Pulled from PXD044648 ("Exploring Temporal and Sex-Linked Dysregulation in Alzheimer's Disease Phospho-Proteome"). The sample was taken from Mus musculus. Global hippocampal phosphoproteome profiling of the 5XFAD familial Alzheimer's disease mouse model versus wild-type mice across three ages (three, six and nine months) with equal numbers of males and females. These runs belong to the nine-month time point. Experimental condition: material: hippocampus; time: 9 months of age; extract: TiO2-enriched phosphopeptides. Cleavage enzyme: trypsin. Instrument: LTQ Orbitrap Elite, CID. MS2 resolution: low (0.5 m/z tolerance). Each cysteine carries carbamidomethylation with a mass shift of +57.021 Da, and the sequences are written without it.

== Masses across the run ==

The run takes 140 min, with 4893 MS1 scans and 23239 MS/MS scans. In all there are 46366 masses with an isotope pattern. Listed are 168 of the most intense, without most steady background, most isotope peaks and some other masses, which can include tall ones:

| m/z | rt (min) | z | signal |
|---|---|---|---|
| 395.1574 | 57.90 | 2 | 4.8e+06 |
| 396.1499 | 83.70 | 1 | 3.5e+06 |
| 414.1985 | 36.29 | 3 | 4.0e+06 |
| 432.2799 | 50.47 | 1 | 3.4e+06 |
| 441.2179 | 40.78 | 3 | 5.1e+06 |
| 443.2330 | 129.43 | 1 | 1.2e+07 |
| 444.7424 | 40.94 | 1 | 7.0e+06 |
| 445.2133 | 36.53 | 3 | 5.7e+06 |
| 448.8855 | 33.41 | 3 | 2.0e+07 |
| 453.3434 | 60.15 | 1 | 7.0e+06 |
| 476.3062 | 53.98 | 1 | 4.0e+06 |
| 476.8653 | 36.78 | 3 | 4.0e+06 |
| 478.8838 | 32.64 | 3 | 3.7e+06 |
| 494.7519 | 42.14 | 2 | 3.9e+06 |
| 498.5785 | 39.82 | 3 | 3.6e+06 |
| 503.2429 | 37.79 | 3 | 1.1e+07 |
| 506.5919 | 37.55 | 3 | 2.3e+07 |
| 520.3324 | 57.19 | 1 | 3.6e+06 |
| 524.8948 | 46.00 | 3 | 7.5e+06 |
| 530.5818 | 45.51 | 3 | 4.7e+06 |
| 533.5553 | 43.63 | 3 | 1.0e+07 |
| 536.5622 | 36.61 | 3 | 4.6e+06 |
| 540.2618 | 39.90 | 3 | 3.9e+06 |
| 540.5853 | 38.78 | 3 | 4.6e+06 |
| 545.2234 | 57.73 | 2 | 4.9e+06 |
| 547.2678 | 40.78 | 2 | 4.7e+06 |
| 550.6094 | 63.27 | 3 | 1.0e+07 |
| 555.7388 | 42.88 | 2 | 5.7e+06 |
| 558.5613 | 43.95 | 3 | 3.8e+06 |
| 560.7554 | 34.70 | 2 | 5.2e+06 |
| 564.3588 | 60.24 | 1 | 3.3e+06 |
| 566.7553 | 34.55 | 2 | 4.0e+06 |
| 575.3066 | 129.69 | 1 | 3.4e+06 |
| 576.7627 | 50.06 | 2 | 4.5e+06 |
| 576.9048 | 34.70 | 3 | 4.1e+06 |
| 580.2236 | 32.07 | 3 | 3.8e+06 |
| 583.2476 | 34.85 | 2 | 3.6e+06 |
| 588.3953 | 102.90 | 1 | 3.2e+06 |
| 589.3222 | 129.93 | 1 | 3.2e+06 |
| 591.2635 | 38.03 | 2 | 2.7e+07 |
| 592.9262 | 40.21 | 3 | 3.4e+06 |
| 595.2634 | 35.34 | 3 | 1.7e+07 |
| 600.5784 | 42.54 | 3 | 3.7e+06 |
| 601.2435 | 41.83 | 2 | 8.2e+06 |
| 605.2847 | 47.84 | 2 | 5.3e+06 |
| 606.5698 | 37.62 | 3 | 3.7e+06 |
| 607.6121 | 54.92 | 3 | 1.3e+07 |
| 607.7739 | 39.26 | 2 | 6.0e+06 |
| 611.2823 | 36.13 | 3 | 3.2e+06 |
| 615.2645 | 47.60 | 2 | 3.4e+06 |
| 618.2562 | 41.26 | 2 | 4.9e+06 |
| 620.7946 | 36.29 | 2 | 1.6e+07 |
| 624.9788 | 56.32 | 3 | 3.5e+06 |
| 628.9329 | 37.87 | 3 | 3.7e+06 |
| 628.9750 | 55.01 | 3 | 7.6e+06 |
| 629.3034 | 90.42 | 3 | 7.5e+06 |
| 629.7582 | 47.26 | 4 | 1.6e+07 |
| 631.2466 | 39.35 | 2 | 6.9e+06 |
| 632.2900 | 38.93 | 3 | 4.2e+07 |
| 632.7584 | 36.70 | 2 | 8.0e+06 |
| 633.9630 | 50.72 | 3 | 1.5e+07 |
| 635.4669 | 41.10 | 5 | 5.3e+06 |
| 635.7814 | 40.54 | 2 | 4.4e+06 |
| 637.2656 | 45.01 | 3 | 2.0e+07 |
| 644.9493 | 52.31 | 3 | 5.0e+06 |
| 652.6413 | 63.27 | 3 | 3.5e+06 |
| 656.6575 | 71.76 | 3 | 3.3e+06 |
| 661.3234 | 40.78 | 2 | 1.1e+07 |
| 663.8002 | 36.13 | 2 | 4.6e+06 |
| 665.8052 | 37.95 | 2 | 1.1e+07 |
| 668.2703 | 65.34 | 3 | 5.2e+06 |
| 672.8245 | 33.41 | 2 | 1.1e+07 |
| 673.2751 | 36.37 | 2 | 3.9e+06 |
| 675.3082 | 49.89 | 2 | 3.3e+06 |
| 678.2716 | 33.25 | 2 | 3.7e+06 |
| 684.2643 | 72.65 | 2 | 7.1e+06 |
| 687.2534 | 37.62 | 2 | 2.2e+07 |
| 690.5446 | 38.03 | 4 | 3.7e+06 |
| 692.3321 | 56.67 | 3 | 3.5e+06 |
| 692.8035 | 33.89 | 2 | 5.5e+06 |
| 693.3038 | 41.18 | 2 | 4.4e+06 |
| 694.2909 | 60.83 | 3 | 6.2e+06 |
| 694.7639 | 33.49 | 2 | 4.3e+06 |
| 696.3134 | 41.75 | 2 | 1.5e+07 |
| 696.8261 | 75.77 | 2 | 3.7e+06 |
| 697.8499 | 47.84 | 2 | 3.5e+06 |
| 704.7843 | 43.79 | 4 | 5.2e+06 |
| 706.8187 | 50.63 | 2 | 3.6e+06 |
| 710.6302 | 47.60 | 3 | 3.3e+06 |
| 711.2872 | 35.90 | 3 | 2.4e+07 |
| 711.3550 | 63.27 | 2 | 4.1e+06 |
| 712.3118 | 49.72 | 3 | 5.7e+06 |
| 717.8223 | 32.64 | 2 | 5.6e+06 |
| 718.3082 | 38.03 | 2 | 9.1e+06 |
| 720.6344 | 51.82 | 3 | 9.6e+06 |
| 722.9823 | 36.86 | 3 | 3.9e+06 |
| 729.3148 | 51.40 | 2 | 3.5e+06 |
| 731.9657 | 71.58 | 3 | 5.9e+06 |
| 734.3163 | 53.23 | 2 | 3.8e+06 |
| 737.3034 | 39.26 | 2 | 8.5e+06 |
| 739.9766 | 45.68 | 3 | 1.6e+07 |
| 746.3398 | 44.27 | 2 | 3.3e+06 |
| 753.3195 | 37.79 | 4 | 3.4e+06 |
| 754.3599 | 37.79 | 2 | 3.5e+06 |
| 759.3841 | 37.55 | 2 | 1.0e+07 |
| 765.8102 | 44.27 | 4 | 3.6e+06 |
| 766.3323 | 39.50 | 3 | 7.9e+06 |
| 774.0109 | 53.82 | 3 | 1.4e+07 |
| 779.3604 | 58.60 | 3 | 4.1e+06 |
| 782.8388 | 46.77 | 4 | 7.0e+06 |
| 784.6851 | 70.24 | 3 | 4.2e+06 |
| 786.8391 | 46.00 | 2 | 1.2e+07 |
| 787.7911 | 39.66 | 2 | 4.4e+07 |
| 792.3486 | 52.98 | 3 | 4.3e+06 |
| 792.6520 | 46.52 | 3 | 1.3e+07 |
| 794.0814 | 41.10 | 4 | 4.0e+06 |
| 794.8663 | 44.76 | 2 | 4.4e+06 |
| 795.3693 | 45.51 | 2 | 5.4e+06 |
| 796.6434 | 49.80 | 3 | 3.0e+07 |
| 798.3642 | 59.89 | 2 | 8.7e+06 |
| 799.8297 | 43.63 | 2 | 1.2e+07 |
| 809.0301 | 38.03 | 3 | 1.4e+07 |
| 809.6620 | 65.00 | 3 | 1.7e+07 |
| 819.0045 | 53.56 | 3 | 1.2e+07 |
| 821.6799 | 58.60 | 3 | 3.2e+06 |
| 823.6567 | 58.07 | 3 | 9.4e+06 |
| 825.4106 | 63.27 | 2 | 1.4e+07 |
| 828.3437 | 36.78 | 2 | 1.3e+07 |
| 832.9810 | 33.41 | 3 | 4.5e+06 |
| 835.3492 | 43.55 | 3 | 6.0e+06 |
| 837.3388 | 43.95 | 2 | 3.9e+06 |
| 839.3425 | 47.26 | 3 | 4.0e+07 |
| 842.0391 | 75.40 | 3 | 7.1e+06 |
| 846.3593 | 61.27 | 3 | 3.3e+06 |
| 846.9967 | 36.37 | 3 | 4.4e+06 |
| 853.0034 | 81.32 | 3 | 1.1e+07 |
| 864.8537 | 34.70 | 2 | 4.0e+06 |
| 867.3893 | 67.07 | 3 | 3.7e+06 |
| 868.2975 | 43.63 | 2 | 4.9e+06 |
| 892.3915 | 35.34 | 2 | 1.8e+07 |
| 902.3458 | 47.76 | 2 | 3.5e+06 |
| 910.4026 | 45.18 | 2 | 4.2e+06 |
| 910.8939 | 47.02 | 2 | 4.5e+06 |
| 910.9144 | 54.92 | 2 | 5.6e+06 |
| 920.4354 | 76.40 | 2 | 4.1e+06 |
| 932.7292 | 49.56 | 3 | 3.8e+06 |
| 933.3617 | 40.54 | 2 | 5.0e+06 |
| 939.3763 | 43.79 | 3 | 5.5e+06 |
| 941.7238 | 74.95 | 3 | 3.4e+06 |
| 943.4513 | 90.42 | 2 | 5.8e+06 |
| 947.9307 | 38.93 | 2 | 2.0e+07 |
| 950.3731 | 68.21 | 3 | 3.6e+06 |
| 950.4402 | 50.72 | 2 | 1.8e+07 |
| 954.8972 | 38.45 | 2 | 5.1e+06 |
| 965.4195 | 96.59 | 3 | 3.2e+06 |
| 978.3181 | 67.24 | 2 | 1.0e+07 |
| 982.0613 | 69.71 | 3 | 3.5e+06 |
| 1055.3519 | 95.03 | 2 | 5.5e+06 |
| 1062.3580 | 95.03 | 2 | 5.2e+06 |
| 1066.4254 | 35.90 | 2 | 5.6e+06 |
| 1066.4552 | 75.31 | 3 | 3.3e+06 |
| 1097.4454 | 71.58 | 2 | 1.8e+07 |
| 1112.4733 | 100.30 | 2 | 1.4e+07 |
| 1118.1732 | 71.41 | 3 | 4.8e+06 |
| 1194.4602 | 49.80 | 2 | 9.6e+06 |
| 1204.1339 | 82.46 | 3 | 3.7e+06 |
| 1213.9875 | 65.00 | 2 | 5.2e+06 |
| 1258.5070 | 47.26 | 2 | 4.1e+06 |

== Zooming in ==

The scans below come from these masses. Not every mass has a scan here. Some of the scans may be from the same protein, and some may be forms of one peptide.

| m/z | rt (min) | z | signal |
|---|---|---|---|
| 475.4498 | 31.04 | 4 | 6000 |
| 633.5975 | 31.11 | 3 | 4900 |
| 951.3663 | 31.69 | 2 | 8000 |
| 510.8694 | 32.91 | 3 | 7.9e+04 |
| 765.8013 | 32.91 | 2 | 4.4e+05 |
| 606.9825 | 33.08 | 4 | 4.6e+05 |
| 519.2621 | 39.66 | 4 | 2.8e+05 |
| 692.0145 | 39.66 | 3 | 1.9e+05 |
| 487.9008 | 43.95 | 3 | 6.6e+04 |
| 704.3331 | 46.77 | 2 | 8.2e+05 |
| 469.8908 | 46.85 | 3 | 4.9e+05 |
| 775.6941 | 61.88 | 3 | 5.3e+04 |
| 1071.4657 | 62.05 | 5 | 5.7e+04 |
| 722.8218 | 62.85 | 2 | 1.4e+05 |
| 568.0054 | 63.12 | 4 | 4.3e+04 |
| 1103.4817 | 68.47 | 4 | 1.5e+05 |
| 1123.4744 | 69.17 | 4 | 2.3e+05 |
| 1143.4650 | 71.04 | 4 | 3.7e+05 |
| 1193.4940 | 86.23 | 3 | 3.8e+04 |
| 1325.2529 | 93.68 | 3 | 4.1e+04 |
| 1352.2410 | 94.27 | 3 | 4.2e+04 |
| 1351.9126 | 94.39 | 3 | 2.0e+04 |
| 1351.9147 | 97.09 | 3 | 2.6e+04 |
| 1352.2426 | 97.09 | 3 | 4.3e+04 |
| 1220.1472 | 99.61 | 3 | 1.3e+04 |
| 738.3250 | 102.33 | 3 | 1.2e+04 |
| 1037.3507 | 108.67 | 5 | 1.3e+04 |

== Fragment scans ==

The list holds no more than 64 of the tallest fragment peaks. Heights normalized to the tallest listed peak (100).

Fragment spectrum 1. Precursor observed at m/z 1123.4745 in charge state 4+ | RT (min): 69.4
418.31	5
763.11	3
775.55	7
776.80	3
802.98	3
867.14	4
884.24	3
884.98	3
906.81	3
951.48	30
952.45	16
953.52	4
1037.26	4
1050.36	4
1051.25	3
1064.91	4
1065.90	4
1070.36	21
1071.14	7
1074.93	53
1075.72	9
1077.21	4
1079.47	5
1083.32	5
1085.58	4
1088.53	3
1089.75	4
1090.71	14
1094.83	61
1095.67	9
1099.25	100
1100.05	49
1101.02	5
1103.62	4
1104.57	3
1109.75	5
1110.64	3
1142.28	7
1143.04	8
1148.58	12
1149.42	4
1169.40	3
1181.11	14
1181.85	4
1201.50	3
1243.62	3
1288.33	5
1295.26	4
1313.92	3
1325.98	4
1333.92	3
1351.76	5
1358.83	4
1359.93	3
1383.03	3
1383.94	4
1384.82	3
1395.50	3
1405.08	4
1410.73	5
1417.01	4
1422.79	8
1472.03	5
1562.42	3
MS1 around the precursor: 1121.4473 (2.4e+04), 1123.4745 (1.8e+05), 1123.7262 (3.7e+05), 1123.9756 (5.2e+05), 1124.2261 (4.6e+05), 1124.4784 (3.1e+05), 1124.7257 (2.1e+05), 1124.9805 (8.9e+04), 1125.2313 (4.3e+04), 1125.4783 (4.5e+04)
Putative IDs: {"KDVPLGPEDPKEEDGS(ph)FDYS(ph)DEDNKPLQGSQTS(ph)LDGTIK": "10%", "KDVPLGPEDPKEEDGSFDYS(ph)DEDNKPLQGS(ph)QTS(ph)LDGTIK": "10%", "KDVPLGPEDPKEEDGS(ph)FDYS(ph)DEDNKPLQGS(ph)QTSLDGTIK": "5%", "KDVPLGPEDPKEEDGS(ph)FDYSDEDNKPLQGS(ph)QTS(ph)LDGTIK": "5%"}
Protein: Neurofascin (Nfasc, Q810U3), if the peptide is right
Labelled peaks (first sequence): y4+ = 418.31, b9+ = 951.48, b9+ isotope = 952.45, y11-H3PO4+ = 1088.53, precursor-H3PO4++++ = 1099.25, y29+++ or a11+ = 1148.58, y30+++ = 1181.11, y25-H3PO4++ = 1422.79

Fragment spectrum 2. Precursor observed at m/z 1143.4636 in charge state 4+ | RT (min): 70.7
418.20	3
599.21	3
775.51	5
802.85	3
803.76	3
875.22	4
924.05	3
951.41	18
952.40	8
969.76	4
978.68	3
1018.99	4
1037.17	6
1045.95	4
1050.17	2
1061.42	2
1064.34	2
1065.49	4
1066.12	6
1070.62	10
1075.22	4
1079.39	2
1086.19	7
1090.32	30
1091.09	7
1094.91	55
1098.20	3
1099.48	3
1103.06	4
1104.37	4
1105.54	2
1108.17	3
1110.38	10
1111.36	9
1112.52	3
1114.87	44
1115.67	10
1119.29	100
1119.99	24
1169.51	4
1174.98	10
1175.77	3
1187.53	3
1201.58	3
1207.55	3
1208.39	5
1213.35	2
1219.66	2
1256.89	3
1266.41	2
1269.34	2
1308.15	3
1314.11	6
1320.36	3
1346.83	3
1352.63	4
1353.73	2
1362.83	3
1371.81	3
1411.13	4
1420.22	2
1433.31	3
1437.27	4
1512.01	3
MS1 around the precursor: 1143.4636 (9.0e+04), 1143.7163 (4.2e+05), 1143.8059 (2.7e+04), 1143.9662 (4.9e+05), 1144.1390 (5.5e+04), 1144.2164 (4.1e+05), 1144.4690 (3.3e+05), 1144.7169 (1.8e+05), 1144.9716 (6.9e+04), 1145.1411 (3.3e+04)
Putative IDs: no confident match

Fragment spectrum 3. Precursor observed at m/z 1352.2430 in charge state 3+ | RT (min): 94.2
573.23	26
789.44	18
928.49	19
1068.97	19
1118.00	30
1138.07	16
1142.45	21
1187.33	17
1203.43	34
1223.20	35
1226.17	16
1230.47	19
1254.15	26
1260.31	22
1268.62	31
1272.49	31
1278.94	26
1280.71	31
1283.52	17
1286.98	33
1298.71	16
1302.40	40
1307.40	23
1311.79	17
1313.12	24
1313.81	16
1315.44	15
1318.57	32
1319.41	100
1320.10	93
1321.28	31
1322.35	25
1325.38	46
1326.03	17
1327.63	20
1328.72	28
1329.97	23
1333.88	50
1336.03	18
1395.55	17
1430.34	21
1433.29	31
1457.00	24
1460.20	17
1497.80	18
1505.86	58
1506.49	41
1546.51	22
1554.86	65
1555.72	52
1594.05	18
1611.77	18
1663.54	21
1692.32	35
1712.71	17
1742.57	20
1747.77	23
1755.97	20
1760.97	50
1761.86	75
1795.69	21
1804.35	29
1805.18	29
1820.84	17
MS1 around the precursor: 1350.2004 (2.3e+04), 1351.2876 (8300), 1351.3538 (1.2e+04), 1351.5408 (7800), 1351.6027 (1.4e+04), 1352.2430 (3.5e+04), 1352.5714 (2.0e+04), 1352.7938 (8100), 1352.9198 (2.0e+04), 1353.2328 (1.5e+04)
Putative IDs: {"EFGISPSDIPFSQGGGSRPDLS(ph)PSYDYDDFS(ph)PSITR at M+1": "40%", "EFGISPSDIPFSQ(deam)GGGSRPDLS(ph)PSYDYDDFS(ph)PSITR": "25%", "EFGISPSDIPFSQGGGS(ph)RPDLSPSYDYDDFS(ph)PSITR at M+1": "10%"}
Protein: Isoform 1 of Kinesin-like protein KIF2A (Kif2a, P28740-1), if the peptide is right
Labelled peaks (first sequence): y5+ = 573.23, y7-H3PO4+ = 789.44, b9-H2O+ = 928.49, y18++ = 1118.00, y32+++ = 1203.43, y20-H2O++ = 1230.47, y10+ = 1280.71, precursor-H3PO4+++ = 1319.41, y23++ = 1325.38, b25++ = 1329.97, y11+ = 1395.55, b27-H2O++ = 1460.20, y26++ = 1506.49, y27++ = 1554.86, y30-H3PO4++ or b17+ = 1663.54, b31-H3PO4++ = 1692.32, y30++ = 1712.71, y14+ = 1742.57, y31++ = 1760.97, y32++ = 1804.35

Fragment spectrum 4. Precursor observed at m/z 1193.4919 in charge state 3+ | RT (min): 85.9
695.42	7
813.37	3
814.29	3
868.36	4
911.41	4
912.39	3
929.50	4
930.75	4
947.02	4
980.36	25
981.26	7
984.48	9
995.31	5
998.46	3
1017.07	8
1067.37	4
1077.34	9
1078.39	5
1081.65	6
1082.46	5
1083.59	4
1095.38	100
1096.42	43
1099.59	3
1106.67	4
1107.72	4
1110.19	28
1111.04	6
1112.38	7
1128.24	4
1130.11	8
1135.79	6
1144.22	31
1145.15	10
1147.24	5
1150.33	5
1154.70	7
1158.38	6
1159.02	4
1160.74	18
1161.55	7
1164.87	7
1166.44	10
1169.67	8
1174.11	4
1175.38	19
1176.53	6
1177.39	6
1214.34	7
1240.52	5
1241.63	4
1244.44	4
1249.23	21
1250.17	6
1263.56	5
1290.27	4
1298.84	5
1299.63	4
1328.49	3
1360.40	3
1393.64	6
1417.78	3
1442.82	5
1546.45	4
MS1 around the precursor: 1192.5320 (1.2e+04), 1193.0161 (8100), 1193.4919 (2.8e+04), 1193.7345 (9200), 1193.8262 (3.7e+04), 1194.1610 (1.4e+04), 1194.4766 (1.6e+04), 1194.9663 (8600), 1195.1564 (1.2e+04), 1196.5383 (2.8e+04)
Putative IDs: {"QQES(ph)DDSLVDYGEGGEGQFNEDGSFIGQYTVK": "45%", "QQESDDS(ph)LVDYGEGGEGQFNEDGSFIGQYTVK": "45%"}
Protein: Neurofascin (Nfasc, Q810U3)
Labelled peaks (first sequence): y6+ = 695.42, b9-H3PO4+ = 984.48, y19++ = 1017.07, y21++ = 1110.19, precursor-H3PO4+++ = 1160.74, y23++ = 1249.23, b24-H3PO4++ = 1263.56, b11+ = 1360.40, b26-H3PO4++ = 1393.64, b13+ = 1546.45

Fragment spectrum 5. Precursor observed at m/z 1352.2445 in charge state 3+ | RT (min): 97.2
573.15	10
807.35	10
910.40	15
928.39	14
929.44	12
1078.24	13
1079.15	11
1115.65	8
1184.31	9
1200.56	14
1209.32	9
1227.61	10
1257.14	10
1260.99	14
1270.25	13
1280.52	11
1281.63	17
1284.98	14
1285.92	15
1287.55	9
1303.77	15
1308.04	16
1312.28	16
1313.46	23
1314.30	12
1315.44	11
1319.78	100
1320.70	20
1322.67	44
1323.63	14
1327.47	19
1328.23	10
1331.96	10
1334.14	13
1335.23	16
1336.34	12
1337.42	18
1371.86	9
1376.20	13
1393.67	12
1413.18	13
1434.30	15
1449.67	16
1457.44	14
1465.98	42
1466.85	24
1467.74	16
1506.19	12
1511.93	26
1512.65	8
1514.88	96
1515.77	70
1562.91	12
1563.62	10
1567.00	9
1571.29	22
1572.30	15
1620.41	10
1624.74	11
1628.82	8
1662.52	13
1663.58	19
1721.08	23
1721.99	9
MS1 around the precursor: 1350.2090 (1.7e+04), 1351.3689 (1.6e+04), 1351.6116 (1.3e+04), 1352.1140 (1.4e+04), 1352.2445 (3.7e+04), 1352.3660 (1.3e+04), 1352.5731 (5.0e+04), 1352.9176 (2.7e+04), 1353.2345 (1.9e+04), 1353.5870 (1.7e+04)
Putative IDs: {"EFGIS(ph)PSDIPFSQGGGSRPDLS(ph)PSYDYDDFSPSITR at M+1": "55%", "EFGIS(ph)PSDIPFSQGGGS(ph)RPDLSPSYDYDDFSPSITR at M+1": "10%", "EFGIS(ph)PSDIPFSQGGGSRPDLSPS(ph)YDYDDFSPSITR at M+1": "5%"}
Protein: Isoform 1 of Kinesin-like protein KIF2A (Kif2a, P28740-1), if the peptide is right
Labelled peaks (first sequence): y5+ = 573.15, y7+ = 807.35, b9-H3PO4+ = 928.39, y18++ = 1078.24, y10+ = 1200.56, y23++ = 1284.98, y26++ = 1465.98, y27++ = 1514.88, b28++ = 1567.00, y28++ = 1571.29, y29++ = 1628.82, y31++ = 1721.08

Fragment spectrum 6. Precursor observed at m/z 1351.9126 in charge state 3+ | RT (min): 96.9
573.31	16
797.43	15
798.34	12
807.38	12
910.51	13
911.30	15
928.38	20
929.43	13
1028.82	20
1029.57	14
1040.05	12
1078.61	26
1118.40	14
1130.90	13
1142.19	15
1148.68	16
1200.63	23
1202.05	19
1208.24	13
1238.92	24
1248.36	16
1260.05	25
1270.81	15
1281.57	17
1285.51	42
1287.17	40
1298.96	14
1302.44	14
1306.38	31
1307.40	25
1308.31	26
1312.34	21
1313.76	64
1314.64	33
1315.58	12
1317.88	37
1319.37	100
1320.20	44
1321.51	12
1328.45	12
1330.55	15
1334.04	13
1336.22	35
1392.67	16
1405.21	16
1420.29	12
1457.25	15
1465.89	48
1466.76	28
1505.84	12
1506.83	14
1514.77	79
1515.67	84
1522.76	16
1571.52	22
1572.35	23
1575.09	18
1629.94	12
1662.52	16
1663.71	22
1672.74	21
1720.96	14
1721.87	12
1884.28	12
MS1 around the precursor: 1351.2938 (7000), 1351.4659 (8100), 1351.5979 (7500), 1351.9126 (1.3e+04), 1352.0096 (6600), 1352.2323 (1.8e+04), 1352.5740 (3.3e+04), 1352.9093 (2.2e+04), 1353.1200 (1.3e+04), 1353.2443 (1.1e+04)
Putative IDs: {"EFGIS(ph)PSDIPFSQGGGSRPDLS(ph)PSYDYDDFSPSITR": "70%", "EFGIS(ph)PSDIPFSQGGGSRPDLSPS(ph)YDYDDFSPSITR": "5%", "EFGIS(ph)PSDIPFSQGGGS(ph)RPDLSPSYDYDDFSPSITR": "5%"}
Protein: Isoform 1 of Kinesin-like protein KIF2A (Kif2a, P28740-1), if the peptide is right
Labelled peaks (first sequence): y5+ = 573.31, y7+ = 807.38, b9-H3PO4+ = 928.38, b9-H3PO4+ isotope = 929.43, y10+ = 1200.63, y34+++ = 1260.05, y23++ = 1285.51, precursor-H3PO4+++ = 1319.37, y25++ = 1392.67, y26-H2O++ = 1457.25, y27-H3PO4++ or y26++ = 1465.89, y27-H2O++ = 1505.84, y27++ = 1514.77, y28++ = 1571.52, b29-H3PO4++ = 1575.09, y14+ = 1662.52, y31++ = 1720.96

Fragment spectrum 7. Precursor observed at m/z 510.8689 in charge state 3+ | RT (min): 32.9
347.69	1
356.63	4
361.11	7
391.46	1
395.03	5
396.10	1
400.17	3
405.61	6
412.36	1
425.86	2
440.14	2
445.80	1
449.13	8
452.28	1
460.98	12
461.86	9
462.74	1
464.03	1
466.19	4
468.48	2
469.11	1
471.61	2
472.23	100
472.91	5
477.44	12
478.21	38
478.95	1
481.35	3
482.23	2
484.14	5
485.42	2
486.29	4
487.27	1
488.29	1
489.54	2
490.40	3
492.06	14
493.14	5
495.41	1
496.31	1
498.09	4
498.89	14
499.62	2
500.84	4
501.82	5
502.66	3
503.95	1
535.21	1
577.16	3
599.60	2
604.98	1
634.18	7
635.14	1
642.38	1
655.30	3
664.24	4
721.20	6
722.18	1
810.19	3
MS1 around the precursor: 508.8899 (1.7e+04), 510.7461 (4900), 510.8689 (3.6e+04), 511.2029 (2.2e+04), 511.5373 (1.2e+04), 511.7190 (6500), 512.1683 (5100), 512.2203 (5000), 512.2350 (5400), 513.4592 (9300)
Putative IDs: {"RVES(ph)EESGDEEGK": "99%"}
Protein: Protein phosphatase 1 regulatory subunit 7 (Ppp1r7, Q3UM45)
Labelled peaks: b6-H3PO4++ = 356.63, y7++ = 361.11, b7-H3PO4++ = 400.17, b6++ = 405.61, b7++ = 449.13, b8++ = 477.44, precursor-H3PO4+++ = 478.21, b9-H3PO4++ = 486.29, y5+ = 577.16, y6+ = 634.18, y6+ isotope = 635.14, y7+ = 721.20, y7+ isotope = 722.18, b6+ = 810.19

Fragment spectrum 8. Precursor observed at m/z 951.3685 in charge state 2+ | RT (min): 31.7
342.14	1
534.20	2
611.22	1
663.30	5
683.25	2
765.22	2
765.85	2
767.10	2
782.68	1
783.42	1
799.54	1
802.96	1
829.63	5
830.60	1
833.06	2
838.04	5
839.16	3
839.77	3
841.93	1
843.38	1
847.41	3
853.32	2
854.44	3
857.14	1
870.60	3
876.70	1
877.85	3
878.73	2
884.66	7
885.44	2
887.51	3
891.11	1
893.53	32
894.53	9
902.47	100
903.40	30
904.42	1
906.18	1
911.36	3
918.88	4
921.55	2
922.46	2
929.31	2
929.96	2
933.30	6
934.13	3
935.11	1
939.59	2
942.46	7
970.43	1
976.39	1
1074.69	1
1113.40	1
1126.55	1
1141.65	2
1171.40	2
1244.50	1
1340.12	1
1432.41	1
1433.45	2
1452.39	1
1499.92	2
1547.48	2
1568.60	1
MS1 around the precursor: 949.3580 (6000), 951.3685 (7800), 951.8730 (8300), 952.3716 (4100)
Putative IDs: no peptide assigned

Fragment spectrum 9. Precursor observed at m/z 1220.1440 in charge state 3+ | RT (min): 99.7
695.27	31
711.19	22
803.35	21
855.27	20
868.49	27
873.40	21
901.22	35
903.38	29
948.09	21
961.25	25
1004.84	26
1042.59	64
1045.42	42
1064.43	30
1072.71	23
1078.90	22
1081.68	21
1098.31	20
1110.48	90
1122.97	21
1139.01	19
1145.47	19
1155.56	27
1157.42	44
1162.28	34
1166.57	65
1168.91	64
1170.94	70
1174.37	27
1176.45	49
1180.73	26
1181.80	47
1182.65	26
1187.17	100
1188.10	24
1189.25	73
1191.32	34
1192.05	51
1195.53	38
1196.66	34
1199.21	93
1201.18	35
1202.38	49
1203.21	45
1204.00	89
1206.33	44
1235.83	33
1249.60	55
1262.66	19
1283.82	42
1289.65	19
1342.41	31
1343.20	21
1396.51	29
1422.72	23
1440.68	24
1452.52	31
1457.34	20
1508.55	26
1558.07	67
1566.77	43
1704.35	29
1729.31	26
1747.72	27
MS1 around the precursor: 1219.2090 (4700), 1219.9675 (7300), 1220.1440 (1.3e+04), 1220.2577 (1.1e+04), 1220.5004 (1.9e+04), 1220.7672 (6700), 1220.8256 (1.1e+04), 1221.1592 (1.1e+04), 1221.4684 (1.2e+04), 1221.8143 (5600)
Putative IDs: {"QQES(ph)DDS(ph)LVDYGEGGEGQFNEDGSFIGQYTVK": "60%", "QQESDDS(ph)LVDYGEGGEGQFNEDGS(ph)FIGQYTVK": "15%", "QQES(ph)DDSLVDYGEGGEGQFNEDGS(ph)FIGQYTVK": "15%"}
Protein: Neurofascin (Nfasc, Q810U3)
Labelled peaks (first sequence): y6+ = 695.27, y9+ = 1042.59, b9-H3PO4+ = 1064.43, y20-H2O++ = 1072.71, y20++ = 1081.68, y21++ = 1110.48, b9-NH3+ = 1145.47, b9+ = 1162.28, b21-H3PO4++ = 1174.37, y22++ = 1191.32, y24-H2O++ = 1289.65, b11-H3PO4+ = 1342.41, y13-NH3+ or b11+ = 1440.68, b31-H2O++ = 1747.72

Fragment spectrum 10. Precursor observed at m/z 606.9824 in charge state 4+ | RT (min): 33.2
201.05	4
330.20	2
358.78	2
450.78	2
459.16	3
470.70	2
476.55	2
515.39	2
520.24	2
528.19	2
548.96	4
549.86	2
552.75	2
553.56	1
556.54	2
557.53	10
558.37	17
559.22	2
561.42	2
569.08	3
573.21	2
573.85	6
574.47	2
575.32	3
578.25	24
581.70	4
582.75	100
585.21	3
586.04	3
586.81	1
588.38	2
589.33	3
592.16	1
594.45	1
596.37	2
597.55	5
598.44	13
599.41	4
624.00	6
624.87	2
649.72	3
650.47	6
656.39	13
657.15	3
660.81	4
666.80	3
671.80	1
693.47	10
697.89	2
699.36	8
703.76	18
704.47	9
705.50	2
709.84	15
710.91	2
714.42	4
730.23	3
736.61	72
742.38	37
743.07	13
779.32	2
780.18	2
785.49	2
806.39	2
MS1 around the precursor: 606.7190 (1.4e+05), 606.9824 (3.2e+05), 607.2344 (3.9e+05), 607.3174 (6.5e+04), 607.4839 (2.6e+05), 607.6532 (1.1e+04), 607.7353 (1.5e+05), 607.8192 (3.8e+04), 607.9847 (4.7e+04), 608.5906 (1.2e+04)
Putative IDs: {"AEEEGGS(ph)EEEGSDRS(ph)PQESKK": "75%", "AEEEGGS(ph)EEEGSDRSPQES(ph)KK": "10%", "AEEEGGS(ph)EEEGS(ph)DRSPQESKK": "5%"}
Protein: Neurofilament medium polypeptide (Nefm, P08553)
Labelled peaks (first sequence): b2+ = 201.05, b4+ = 459.16, b6+ = 573.21, y9++ = 578.25, precursor-H3PO4++++ = 582.75, y11++ = 649.72, y17+++ = 656.39, y18-H2O+++ or b13++ = 693.47, y19-H3PO4+++ = 709.84, y12++ = 714.42, y19+++ = 742.38

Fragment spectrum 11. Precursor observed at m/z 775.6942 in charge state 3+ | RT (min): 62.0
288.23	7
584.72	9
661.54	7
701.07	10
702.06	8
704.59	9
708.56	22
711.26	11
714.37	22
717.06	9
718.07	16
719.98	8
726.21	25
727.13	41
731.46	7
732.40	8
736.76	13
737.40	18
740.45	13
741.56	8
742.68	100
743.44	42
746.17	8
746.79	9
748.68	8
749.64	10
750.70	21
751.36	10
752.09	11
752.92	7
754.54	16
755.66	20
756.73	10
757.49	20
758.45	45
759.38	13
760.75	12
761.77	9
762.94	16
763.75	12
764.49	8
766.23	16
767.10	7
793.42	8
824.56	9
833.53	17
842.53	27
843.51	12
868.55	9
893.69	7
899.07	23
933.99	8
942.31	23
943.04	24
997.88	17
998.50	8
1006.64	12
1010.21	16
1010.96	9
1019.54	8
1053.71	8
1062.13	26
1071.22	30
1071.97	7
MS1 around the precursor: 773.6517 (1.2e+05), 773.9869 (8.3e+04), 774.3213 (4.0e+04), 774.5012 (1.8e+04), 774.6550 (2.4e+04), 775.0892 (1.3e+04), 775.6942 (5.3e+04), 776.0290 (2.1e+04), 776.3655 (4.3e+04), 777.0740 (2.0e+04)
Putative IDs: {"AIEQSIEQEEGLNRSS(ph)ADLR": "45%", "AIEQSIEQEEGLNRS(ph)SADLR": "45%"}
Protein: Syntaxin-1B (Stx1b, P61264)
Labelled peaks (first sequence): y2+ = 288.23, y10++ = 584.72, y6-NH3+ = 711.26, precursor-H3PO4+++ = 742.68, y14-H3PO4++ = 793.42, y14++ = 842.53, y16-H3PO4++ = 893.69, y15++ = 899.07, y16++ = 942.31, y8+ = 998.50, y17++ = 1006.64, b18++ = 1019.54, y18++ = 1071.22

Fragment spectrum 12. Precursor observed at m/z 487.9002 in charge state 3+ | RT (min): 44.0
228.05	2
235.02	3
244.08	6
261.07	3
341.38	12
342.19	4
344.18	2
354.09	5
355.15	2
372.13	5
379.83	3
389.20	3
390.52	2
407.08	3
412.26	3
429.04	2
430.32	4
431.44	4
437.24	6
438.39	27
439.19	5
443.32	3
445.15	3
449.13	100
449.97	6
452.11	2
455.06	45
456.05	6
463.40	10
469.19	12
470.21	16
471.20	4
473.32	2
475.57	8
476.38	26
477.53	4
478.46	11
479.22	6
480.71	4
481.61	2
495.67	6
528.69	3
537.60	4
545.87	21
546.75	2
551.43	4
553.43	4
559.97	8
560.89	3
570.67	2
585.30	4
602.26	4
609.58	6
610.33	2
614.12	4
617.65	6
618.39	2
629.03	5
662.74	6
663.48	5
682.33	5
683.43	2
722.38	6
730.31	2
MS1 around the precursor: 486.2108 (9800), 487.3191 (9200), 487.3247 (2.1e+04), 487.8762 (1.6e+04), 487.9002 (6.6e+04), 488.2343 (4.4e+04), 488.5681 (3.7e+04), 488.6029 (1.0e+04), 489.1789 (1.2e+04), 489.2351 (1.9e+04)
Putative IDs: {"HPHPGSS(ph)PEVLPK": "70%", "HPHPGS(ph)SPEVLPK": "30%"}
Protein: Coiled-coil domain-containing protein 85A (Ccdc85a, Q5SP85)
Labelled peaks (first sequence): y2+ = 244.08, y6++ or b7-H3PO4++ = 341.38, b3+ = 372.13, b4+ = 469.19, y10++ = 545.87, y5+ = 585.30

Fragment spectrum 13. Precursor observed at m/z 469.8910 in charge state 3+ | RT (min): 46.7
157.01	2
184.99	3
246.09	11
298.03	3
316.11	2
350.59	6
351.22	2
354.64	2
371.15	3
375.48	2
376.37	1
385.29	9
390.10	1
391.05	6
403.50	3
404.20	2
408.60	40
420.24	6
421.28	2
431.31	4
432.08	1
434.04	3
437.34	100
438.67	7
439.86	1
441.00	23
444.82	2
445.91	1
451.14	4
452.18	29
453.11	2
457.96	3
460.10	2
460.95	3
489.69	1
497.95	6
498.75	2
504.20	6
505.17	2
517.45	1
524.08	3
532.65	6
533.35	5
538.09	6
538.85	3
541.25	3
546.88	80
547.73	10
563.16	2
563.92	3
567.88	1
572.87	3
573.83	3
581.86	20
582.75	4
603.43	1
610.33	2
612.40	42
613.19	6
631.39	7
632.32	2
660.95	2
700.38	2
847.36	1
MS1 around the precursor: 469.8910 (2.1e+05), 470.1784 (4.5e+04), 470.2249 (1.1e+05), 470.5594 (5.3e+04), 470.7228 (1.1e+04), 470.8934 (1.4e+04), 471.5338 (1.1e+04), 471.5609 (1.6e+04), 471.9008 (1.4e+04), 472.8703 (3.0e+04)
Putative IDs: {"SPMPKS(ph)PVEEVK": "99%"}
Protein: Neurofilament medium polypeptide (Nefm, P08553)
Labelled peaks: b2+ = 184.99, y2+ = 246.09, b3-H2O+ = 298.03, b3+ = 316.11, y7-H3PO4++ or a4+ = 385.29, y10+++ or y11-H3PO4+++ = 408.60, precursor-H3PO4+++ = 437.34, y11+++ = 441.00, y4+ = 504.20, y4+ isotope = 505.17, b10-H3PO4++ = 532.65, b5+ = 541.25, y9++ = 546.88, b10++ = 581.86, b6-H3PO4+ = 610.33, y10++ = 612.40, b11++ = 631.39, y11++ = 660.95, y6+ = 700.38

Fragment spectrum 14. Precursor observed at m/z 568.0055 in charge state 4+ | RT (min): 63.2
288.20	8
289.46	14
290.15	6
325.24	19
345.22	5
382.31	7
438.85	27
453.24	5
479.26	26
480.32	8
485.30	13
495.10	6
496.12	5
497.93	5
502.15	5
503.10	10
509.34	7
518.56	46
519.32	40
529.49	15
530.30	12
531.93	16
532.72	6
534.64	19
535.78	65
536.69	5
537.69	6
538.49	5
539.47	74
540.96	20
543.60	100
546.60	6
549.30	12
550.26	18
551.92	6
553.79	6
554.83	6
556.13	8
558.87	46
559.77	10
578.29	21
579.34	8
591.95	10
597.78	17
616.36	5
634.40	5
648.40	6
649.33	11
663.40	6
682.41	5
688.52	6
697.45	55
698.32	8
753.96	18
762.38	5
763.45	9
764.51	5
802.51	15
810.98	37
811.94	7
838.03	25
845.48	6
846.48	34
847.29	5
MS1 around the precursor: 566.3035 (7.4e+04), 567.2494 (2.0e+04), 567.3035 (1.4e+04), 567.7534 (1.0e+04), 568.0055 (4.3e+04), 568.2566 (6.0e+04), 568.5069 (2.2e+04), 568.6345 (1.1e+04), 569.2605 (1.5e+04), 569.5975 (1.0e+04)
Putative IDs: {"HGGGGIVANLS(ph)EQS(ph)LKDGVDR": "99%"}
Protein: Protein phosphatase 1 regulatory subunit 7 (Ppp1r7, Q3UM45)
Labelled peaks: y2+ = 290.15, b8++ = 325.24, b10++ = 438.85, b6+ = 479.26, b6+ isotope = 480.32, y8++ = 485.30, y12+++ = 503.10, precursor-H3PO4++++ = 543.60, y9++ = 549.30, b7+ = 578.29, b7+ isotope = 579.34, y15+++ = 597.78, b8+ = 649.33, y11++ = 697.45, y12++ = 753.96, b9+ = 763.45, b9+ isotope = 764.51, y7+ = 802.51, y13++ = 810.98, y14++ = 846.48

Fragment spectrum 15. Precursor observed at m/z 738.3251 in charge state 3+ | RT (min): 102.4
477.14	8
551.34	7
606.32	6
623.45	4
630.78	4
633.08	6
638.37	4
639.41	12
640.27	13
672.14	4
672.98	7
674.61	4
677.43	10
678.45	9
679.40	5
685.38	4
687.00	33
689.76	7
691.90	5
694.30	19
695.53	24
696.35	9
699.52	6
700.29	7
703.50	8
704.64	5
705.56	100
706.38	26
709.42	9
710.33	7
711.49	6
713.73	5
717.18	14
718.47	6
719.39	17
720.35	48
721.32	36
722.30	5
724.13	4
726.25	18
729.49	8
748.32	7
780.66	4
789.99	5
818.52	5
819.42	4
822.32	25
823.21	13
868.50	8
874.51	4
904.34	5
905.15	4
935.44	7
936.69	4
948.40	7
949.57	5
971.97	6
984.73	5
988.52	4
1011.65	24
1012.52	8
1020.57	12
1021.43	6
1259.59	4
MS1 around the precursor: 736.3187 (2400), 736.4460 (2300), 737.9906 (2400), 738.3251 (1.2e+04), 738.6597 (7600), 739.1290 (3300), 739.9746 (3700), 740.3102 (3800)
Putative IDs: {"TAFDEAIAELDTLSEES(ph)YK at M+1": "70%", "TAFDEAIAELDTLSEESY(ph)K at M+1": "20%"}
Protein: 14-3-3 protein zeta/delta (Ywhaz, P63101)
Labelled peaks (first sequence): y3+ = 477.14, y4+ = 606.32, b12++ = 639.41, b13-H2O++ = 687.00, precursor-H3PO4+++ = 705.56, y5-H2O+ = 717.18, a7+ = 720.35, b7+ = 748.32, y6+ = 822.32, y6+ isotope = 823.21, b16++ = 868.50, y7+ = 935.44, b9+ = 948.40, b9+ isotope = 949.57, y17-H2O++ = 1011.65, y17++ = 1020.57, b12-H2O+ = 1259.59

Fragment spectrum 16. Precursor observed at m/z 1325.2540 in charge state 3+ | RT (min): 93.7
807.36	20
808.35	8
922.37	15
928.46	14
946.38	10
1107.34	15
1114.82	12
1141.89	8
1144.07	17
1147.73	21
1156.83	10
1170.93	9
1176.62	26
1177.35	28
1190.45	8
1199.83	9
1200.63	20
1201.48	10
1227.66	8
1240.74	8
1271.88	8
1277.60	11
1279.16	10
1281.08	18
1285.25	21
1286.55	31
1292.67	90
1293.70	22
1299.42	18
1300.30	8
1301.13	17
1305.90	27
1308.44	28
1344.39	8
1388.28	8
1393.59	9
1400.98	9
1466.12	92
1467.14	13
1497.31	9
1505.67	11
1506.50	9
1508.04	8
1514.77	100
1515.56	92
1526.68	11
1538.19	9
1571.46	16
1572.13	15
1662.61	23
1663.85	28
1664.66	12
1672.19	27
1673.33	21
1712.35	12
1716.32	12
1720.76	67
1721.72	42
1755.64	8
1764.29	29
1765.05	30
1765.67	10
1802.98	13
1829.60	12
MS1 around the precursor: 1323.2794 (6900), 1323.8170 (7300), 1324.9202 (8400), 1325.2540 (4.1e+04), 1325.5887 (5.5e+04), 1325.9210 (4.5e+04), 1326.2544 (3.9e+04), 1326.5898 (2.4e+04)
Putative IDs: {"EFGISPSDIPFSQGGGSRPDLS(ph)PSYDYDDFSPSITR": "65%", "EFGISPSDIPFSQGGGS(ph)RPDLSPSYDYDDFSPSITR": "15%", "EFGISPSDIPFSQGGGSRPDLSPSY(ph)DYDDFSPSITR": "15%"}
Protein: Isoform 1 of Kinesin-like protein KIF2A (Kif2a, P28740-1)
Labelled peaks (first sequence): y7+ = 807.36, y7+ isotope = 808.35, y8+ = 922.37, b9-H2O+ = 928.46, b9+ = 946.38, b22++ = 1156.83, y32+++ = 1176.62, y20++ or b24-H3PO4++ = 1199.83, y10+ = 1200.63, y10+ isotope = 1201.48, b12+ = 1277.60, b25-H3PO4++ = 1281.08, y23++ = 1285.25, precursor-H3PO4+++ = 1292.67, y26++ = 1466.12, y27++ = 1514.77, b28++ = 1526.68, y28++ = 1571.46, y14+ = 1662.61, b17+ = 1663.85, b17+ isotope = 1664.66, y30++ = 1672.19, y31++ = 1720.76, y32++ = 1764.29, y15+ = 1829.60

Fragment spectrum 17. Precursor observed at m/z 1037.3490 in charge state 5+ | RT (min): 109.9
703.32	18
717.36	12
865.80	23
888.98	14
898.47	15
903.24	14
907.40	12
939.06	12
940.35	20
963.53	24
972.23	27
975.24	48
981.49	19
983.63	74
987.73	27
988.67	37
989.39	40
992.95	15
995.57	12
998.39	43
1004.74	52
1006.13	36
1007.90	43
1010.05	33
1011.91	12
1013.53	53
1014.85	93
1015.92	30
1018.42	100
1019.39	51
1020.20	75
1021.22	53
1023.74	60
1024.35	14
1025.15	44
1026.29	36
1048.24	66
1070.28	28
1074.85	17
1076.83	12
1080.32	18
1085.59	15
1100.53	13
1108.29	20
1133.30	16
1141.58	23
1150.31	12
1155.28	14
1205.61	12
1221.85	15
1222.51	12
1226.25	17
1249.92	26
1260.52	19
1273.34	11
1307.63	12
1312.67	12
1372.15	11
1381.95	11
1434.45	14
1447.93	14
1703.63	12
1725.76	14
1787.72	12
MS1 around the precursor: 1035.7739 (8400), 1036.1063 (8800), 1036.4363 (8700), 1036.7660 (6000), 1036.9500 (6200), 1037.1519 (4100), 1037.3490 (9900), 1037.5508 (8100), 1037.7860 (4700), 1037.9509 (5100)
Putative IDs: unassigned

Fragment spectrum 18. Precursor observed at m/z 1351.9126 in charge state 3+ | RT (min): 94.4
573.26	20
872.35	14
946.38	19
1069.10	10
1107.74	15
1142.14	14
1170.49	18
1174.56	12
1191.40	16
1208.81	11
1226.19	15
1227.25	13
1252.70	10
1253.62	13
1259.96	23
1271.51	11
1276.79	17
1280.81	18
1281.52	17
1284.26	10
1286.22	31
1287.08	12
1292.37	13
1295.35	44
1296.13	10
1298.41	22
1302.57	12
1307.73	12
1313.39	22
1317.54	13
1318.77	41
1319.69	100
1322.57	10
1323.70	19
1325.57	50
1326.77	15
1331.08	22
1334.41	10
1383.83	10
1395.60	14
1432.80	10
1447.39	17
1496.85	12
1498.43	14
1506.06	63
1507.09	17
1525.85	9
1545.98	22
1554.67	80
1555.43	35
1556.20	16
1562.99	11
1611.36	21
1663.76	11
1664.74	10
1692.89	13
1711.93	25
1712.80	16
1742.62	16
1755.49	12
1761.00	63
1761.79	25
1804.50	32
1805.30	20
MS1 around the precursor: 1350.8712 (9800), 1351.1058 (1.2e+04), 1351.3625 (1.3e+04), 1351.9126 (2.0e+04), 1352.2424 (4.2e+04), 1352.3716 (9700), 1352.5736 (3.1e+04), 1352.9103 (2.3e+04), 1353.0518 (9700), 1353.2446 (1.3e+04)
Putative IDs: {"EFGISPSDIPFS(ph)QGGGSRPDLSPSYDYDDFS(ph)PSITR": "40%", "EFGISPSDIPFSQGGGSRPDLS(ph)PSYDYDDFS(ph)PSITR": "25%", "EFGISPSDIPFSQGGGS(ph)RPDLSPSYDYDDFS(ph)PSITR": "15%"}
Protein: Isoform 1 of Kinesin-like protein KIF2A (Kif2a, P28740-1), if the peptide is right
Labelled peaks (first sequence): y5+ = 573.26, b9+ = 946.38, b22-H3PO4++ = 1107.74, y34+++ = 1259.96, precursor-H3PO4+++ = 1319.69, y25-H3PO4++ = 1383.83, y11+ = 1395.60, y25++ = 1432.80, y26++ = 1506.06, y27++ = 1554.67, y28++ = 1611.36, y31-H3PO4++ or y30++ = 1711.93, y14+ = 1742.62, y32-H3PO4++ = 1755.49, y31++ = 1761.00, y32++ = 1804.50

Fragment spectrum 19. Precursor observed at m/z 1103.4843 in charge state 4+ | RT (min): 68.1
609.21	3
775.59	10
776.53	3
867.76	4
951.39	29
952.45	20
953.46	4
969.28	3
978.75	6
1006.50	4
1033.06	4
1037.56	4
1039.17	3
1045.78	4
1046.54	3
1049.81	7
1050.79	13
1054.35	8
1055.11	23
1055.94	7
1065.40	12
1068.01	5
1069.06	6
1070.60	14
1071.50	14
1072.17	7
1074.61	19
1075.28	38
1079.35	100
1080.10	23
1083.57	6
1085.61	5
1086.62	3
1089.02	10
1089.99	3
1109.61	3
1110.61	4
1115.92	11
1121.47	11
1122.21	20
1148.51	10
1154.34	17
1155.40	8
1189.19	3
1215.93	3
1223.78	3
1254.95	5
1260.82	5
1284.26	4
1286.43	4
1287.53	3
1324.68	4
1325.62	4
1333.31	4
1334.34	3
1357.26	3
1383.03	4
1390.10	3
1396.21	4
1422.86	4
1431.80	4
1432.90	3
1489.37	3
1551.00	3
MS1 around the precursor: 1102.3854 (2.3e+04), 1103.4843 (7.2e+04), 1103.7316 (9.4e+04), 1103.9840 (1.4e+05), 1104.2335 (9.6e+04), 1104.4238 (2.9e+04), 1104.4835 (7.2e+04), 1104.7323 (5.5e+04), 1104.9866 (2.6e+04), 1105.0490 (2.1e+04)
Putative IDs: {"KDVPLGPEDPKEEDGSFDYSDEDNKPLQGS(ph)QTS(ph)LDGTIK": "15%", "KDVPLGPEDPKEEDGS(ph)FDYSDEDNKPLQGSQTS(ph)LDGTIK": "10%", "KDVPLGPEDPKEEDGSFDYSDEDNKPLQGS(ph)QTSLDGT(ph)IK": "10%", "KDVPLGPEDPKEEDGSFDYS(ph)DEDNKPLQGSQTS(ph)LDGTIK": "5%"}
Protein: Neurofascin (Nfasc, Q810U3), if the peptide is right
Labelled peaks (first sequence): b14++ = 775.59, b9+ = 951.39, b9+ isotope = 952.45, y19-H3PO4++ = 1054.35, precursor-H3PO4++++ = 1079.35, y29+++ = 1122.21, y30+++ = 1154.34, y25++ = 1431.80

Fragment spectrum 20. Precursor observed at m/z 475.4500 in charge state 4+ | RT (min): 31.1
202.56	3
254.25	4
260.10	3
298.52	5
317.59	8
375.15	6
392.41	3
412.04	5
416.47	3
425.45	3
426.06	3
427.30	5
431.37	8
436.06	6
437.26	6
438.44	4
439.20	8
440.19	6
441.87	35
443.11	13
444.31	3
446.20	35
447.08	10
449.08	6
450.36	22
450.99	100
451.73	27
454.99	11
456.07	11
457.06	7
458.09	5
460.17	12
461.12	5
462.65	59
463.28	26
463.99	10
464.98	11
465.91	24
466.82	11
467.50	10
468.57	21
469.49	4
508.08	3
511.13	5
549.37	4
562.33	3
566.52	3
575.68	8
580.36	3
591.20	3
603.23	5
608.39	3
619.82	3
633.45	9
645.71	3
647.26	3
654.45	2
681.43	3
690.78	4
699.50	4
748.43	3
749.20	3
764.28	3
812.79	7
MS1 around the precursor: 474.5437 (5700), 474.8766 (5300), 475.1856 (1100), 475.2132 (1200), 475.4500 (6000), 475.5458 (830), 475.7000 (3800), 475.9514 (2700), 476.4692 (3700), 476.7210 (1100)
Putative IDs: {"RPARDS(ph)EEEDDDEKK": "99%"}
Protein: Transmembrane protein 132D (Tmem132d, Q76HP3)
Labelled peaks: b2+ = 254.25, y5++ = 317.59, precursor-H3PO4++++ = 450.99, b8-H3PO4++ = 462.65, b4-H2O+ = 463.28, b9++ = 575.68, b10++ = 633.45, b12-H3PO4++ = 699.50

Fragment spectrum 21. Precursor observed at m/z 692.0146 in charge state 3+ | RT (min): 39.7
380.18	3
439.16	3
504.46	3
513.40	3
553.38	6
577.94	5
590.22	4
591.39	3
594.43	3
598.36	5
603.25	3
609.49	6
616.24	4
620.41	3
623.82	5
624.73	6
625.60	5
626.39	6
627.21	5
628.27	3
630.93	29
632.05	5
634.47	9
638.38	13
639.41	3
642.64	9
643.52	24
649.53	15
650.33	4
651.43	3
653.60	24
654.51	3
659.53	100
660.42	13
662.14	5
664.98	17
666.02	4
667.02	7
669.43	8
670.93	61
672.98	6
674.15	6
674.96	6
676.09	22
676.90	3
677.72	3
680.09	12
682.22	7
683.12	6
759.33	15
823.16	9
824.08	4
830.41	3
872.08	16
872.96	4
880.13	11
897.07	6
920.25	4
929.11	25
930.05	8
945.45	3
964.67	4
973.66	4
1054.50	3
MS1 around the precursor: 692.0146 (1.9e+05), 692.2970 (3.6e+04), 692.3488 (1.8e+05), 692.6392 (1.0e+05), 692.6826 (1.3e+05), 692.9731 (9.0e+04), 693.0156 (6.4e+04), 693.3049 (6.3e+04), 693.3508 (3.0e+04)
Putative IDs: {"SPM(ox)PKS(ph)PVEEVKPKPEAK": "95%"}
Protein: Neurofilament medium polypeptide (Nefm, P08553)
Labelled peaks: y9++ = 513.40, y10++ = 577.94, b6-H3PO4+ = 626.39, b17+++ = 643.52, precursor-H3PO4+++ = 659.53, y6+ = 669.43, y12++ = 676.09, y13++ = 759.33, y15-H3PO4++ or y14++ = 823.16, y15++ = 872.08, b16-H3PO4++ = 880.13, b16++ = 929.11

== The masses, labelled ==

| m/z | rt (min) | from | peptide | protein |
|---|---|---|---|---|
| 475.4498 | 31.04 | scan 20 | RPARDS(ph)EEEDDDEKK | Tmem132d |
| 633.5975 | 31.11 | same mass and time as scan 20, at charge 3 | RPARDS(ph)EEEDDDEKK | Tmem132d |
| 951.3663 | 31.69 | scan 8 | not assigned | - |
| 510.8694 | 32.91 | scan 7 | RVES(ph)EESGDEEGK | Ppp1r7 |
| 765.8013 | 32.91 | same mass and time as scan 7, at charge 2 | RVES(ph)EESGDEEGK | Ppp1r7 |
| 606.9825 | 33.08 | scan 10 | AEEEGGS(ph)EEEGSDRS(ph)PQESKK (site uncertain) | Nefm |
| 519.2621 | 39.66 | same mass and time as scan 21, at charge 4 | SPM(ox)PKS(ph)PVEEVKPKPEAK | Nefm |
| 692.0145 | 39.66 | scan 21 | SPM(ox)PKS(ph)PVEEVKPKPEAK | Nefm |
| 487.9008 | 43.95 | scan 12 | HPHPGSS(ph)PEVLPK (site uncertain) | Ccdc85a |
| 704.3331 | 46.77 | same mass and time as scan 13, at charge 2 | SPMPKS(ph)PVEEVK | Nefm |
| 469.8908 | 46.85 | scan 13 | SPMPKS(ph)PVEEVK | Nefm |
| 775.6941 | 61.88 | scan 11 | AIEQSIEQEEGLNRSS(ph)ADLR (site uncertain) | Stx1b |
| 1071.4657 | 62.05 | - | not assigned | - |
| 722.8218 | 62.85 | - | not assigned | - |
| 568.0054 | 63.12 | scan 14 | HGGGGIVANLS(ph)EQS(ph)LKDGVDR | Ppp1r7 |
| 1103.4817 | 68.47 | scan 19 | KDVPLGPEDPKEEDGSFDYSDEDNKPLQGS(ph)QTS(ph)LDGTIK (only a guess) | Nfasc, if the peptide is right |
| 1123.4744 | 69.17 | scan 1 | KDVPLGPEDPKEEDGS(ph)FDYS(ph)DEDNKPLQGSQTS(ph)LDGTIK (only a guess) | Nfasc, if the peptide is right |
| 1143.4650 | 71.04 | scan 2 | not assigned | - |
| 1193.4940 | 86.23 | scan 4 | QQES(ph)DDSLVDYGEGGEGQFNEDGSFIGQYTVK (site uncertain) | Nfasc |
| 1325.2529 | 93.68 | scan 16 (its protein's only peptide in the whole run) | EFGISPSDIPFSQGGGSRPDLS(ph)PSYDYDDFSPSITR (site uncertain) | Kif2a (rests on one peptide) |
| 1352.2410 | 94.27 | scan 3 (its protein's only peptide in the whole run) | EFGISPSDIPFSQGGGSRPDLS(ph)PSYDYDDFS(ph)PSITR at M+1 (only a guess) | Kif2a, if the peptide is right (rests on one peptide) |
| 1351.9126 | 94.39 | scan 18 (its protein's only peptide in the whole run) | EFGISPSDIPFS(ph)QGGGSRPDLSPSYDYDDFS(ph)PSITR (only a guess) | Kif2a, if the peptide is right (rests on one peptide) |
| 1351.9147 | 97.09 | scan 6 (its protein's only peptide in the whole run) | EFGIS(ph)PSDIPFSQGGGSRPDLS(ph)PSYDYDDFSPSITR (uncertain) | Kif2a, if the peptide is right (rests on one peptide) |
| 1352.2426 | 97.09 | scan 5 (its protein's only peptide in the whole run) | EFGIS(ph)PSDIPFSQGGGSRPDLS(ph)PSYDYDDFSPSITR at M+1 (uncertain) | Kif2a, if the peptide is right (rests on one peptide) |
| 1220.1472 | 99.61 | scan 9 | QQES(ph)DDS(ph)LVDYGEGGEGQFNEDGSFIGQYTVK (site uncertain) | Nfasc |
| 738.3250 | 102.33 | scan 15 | TAFDEAIAELDTLSEES(ph)YK at M+1 (site uncertain) | Ywhaz |
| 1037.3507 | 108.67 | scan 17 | not assigned | - |

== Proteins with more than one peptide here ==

- Scans 7 and 14: 2 peptides of Protein phosphatase 1 regulatory subunit 7 (Ppp1r7, Q3UM45). These scans cover residues 21-33 and 35-55 of its 361 residues.
- Scans 10, 13 and 21: 3 peptides of Neurofilament medium polypeptide (Nefm, P08553). These scans cover residues 605-622 and 709-729 of its 848 residues.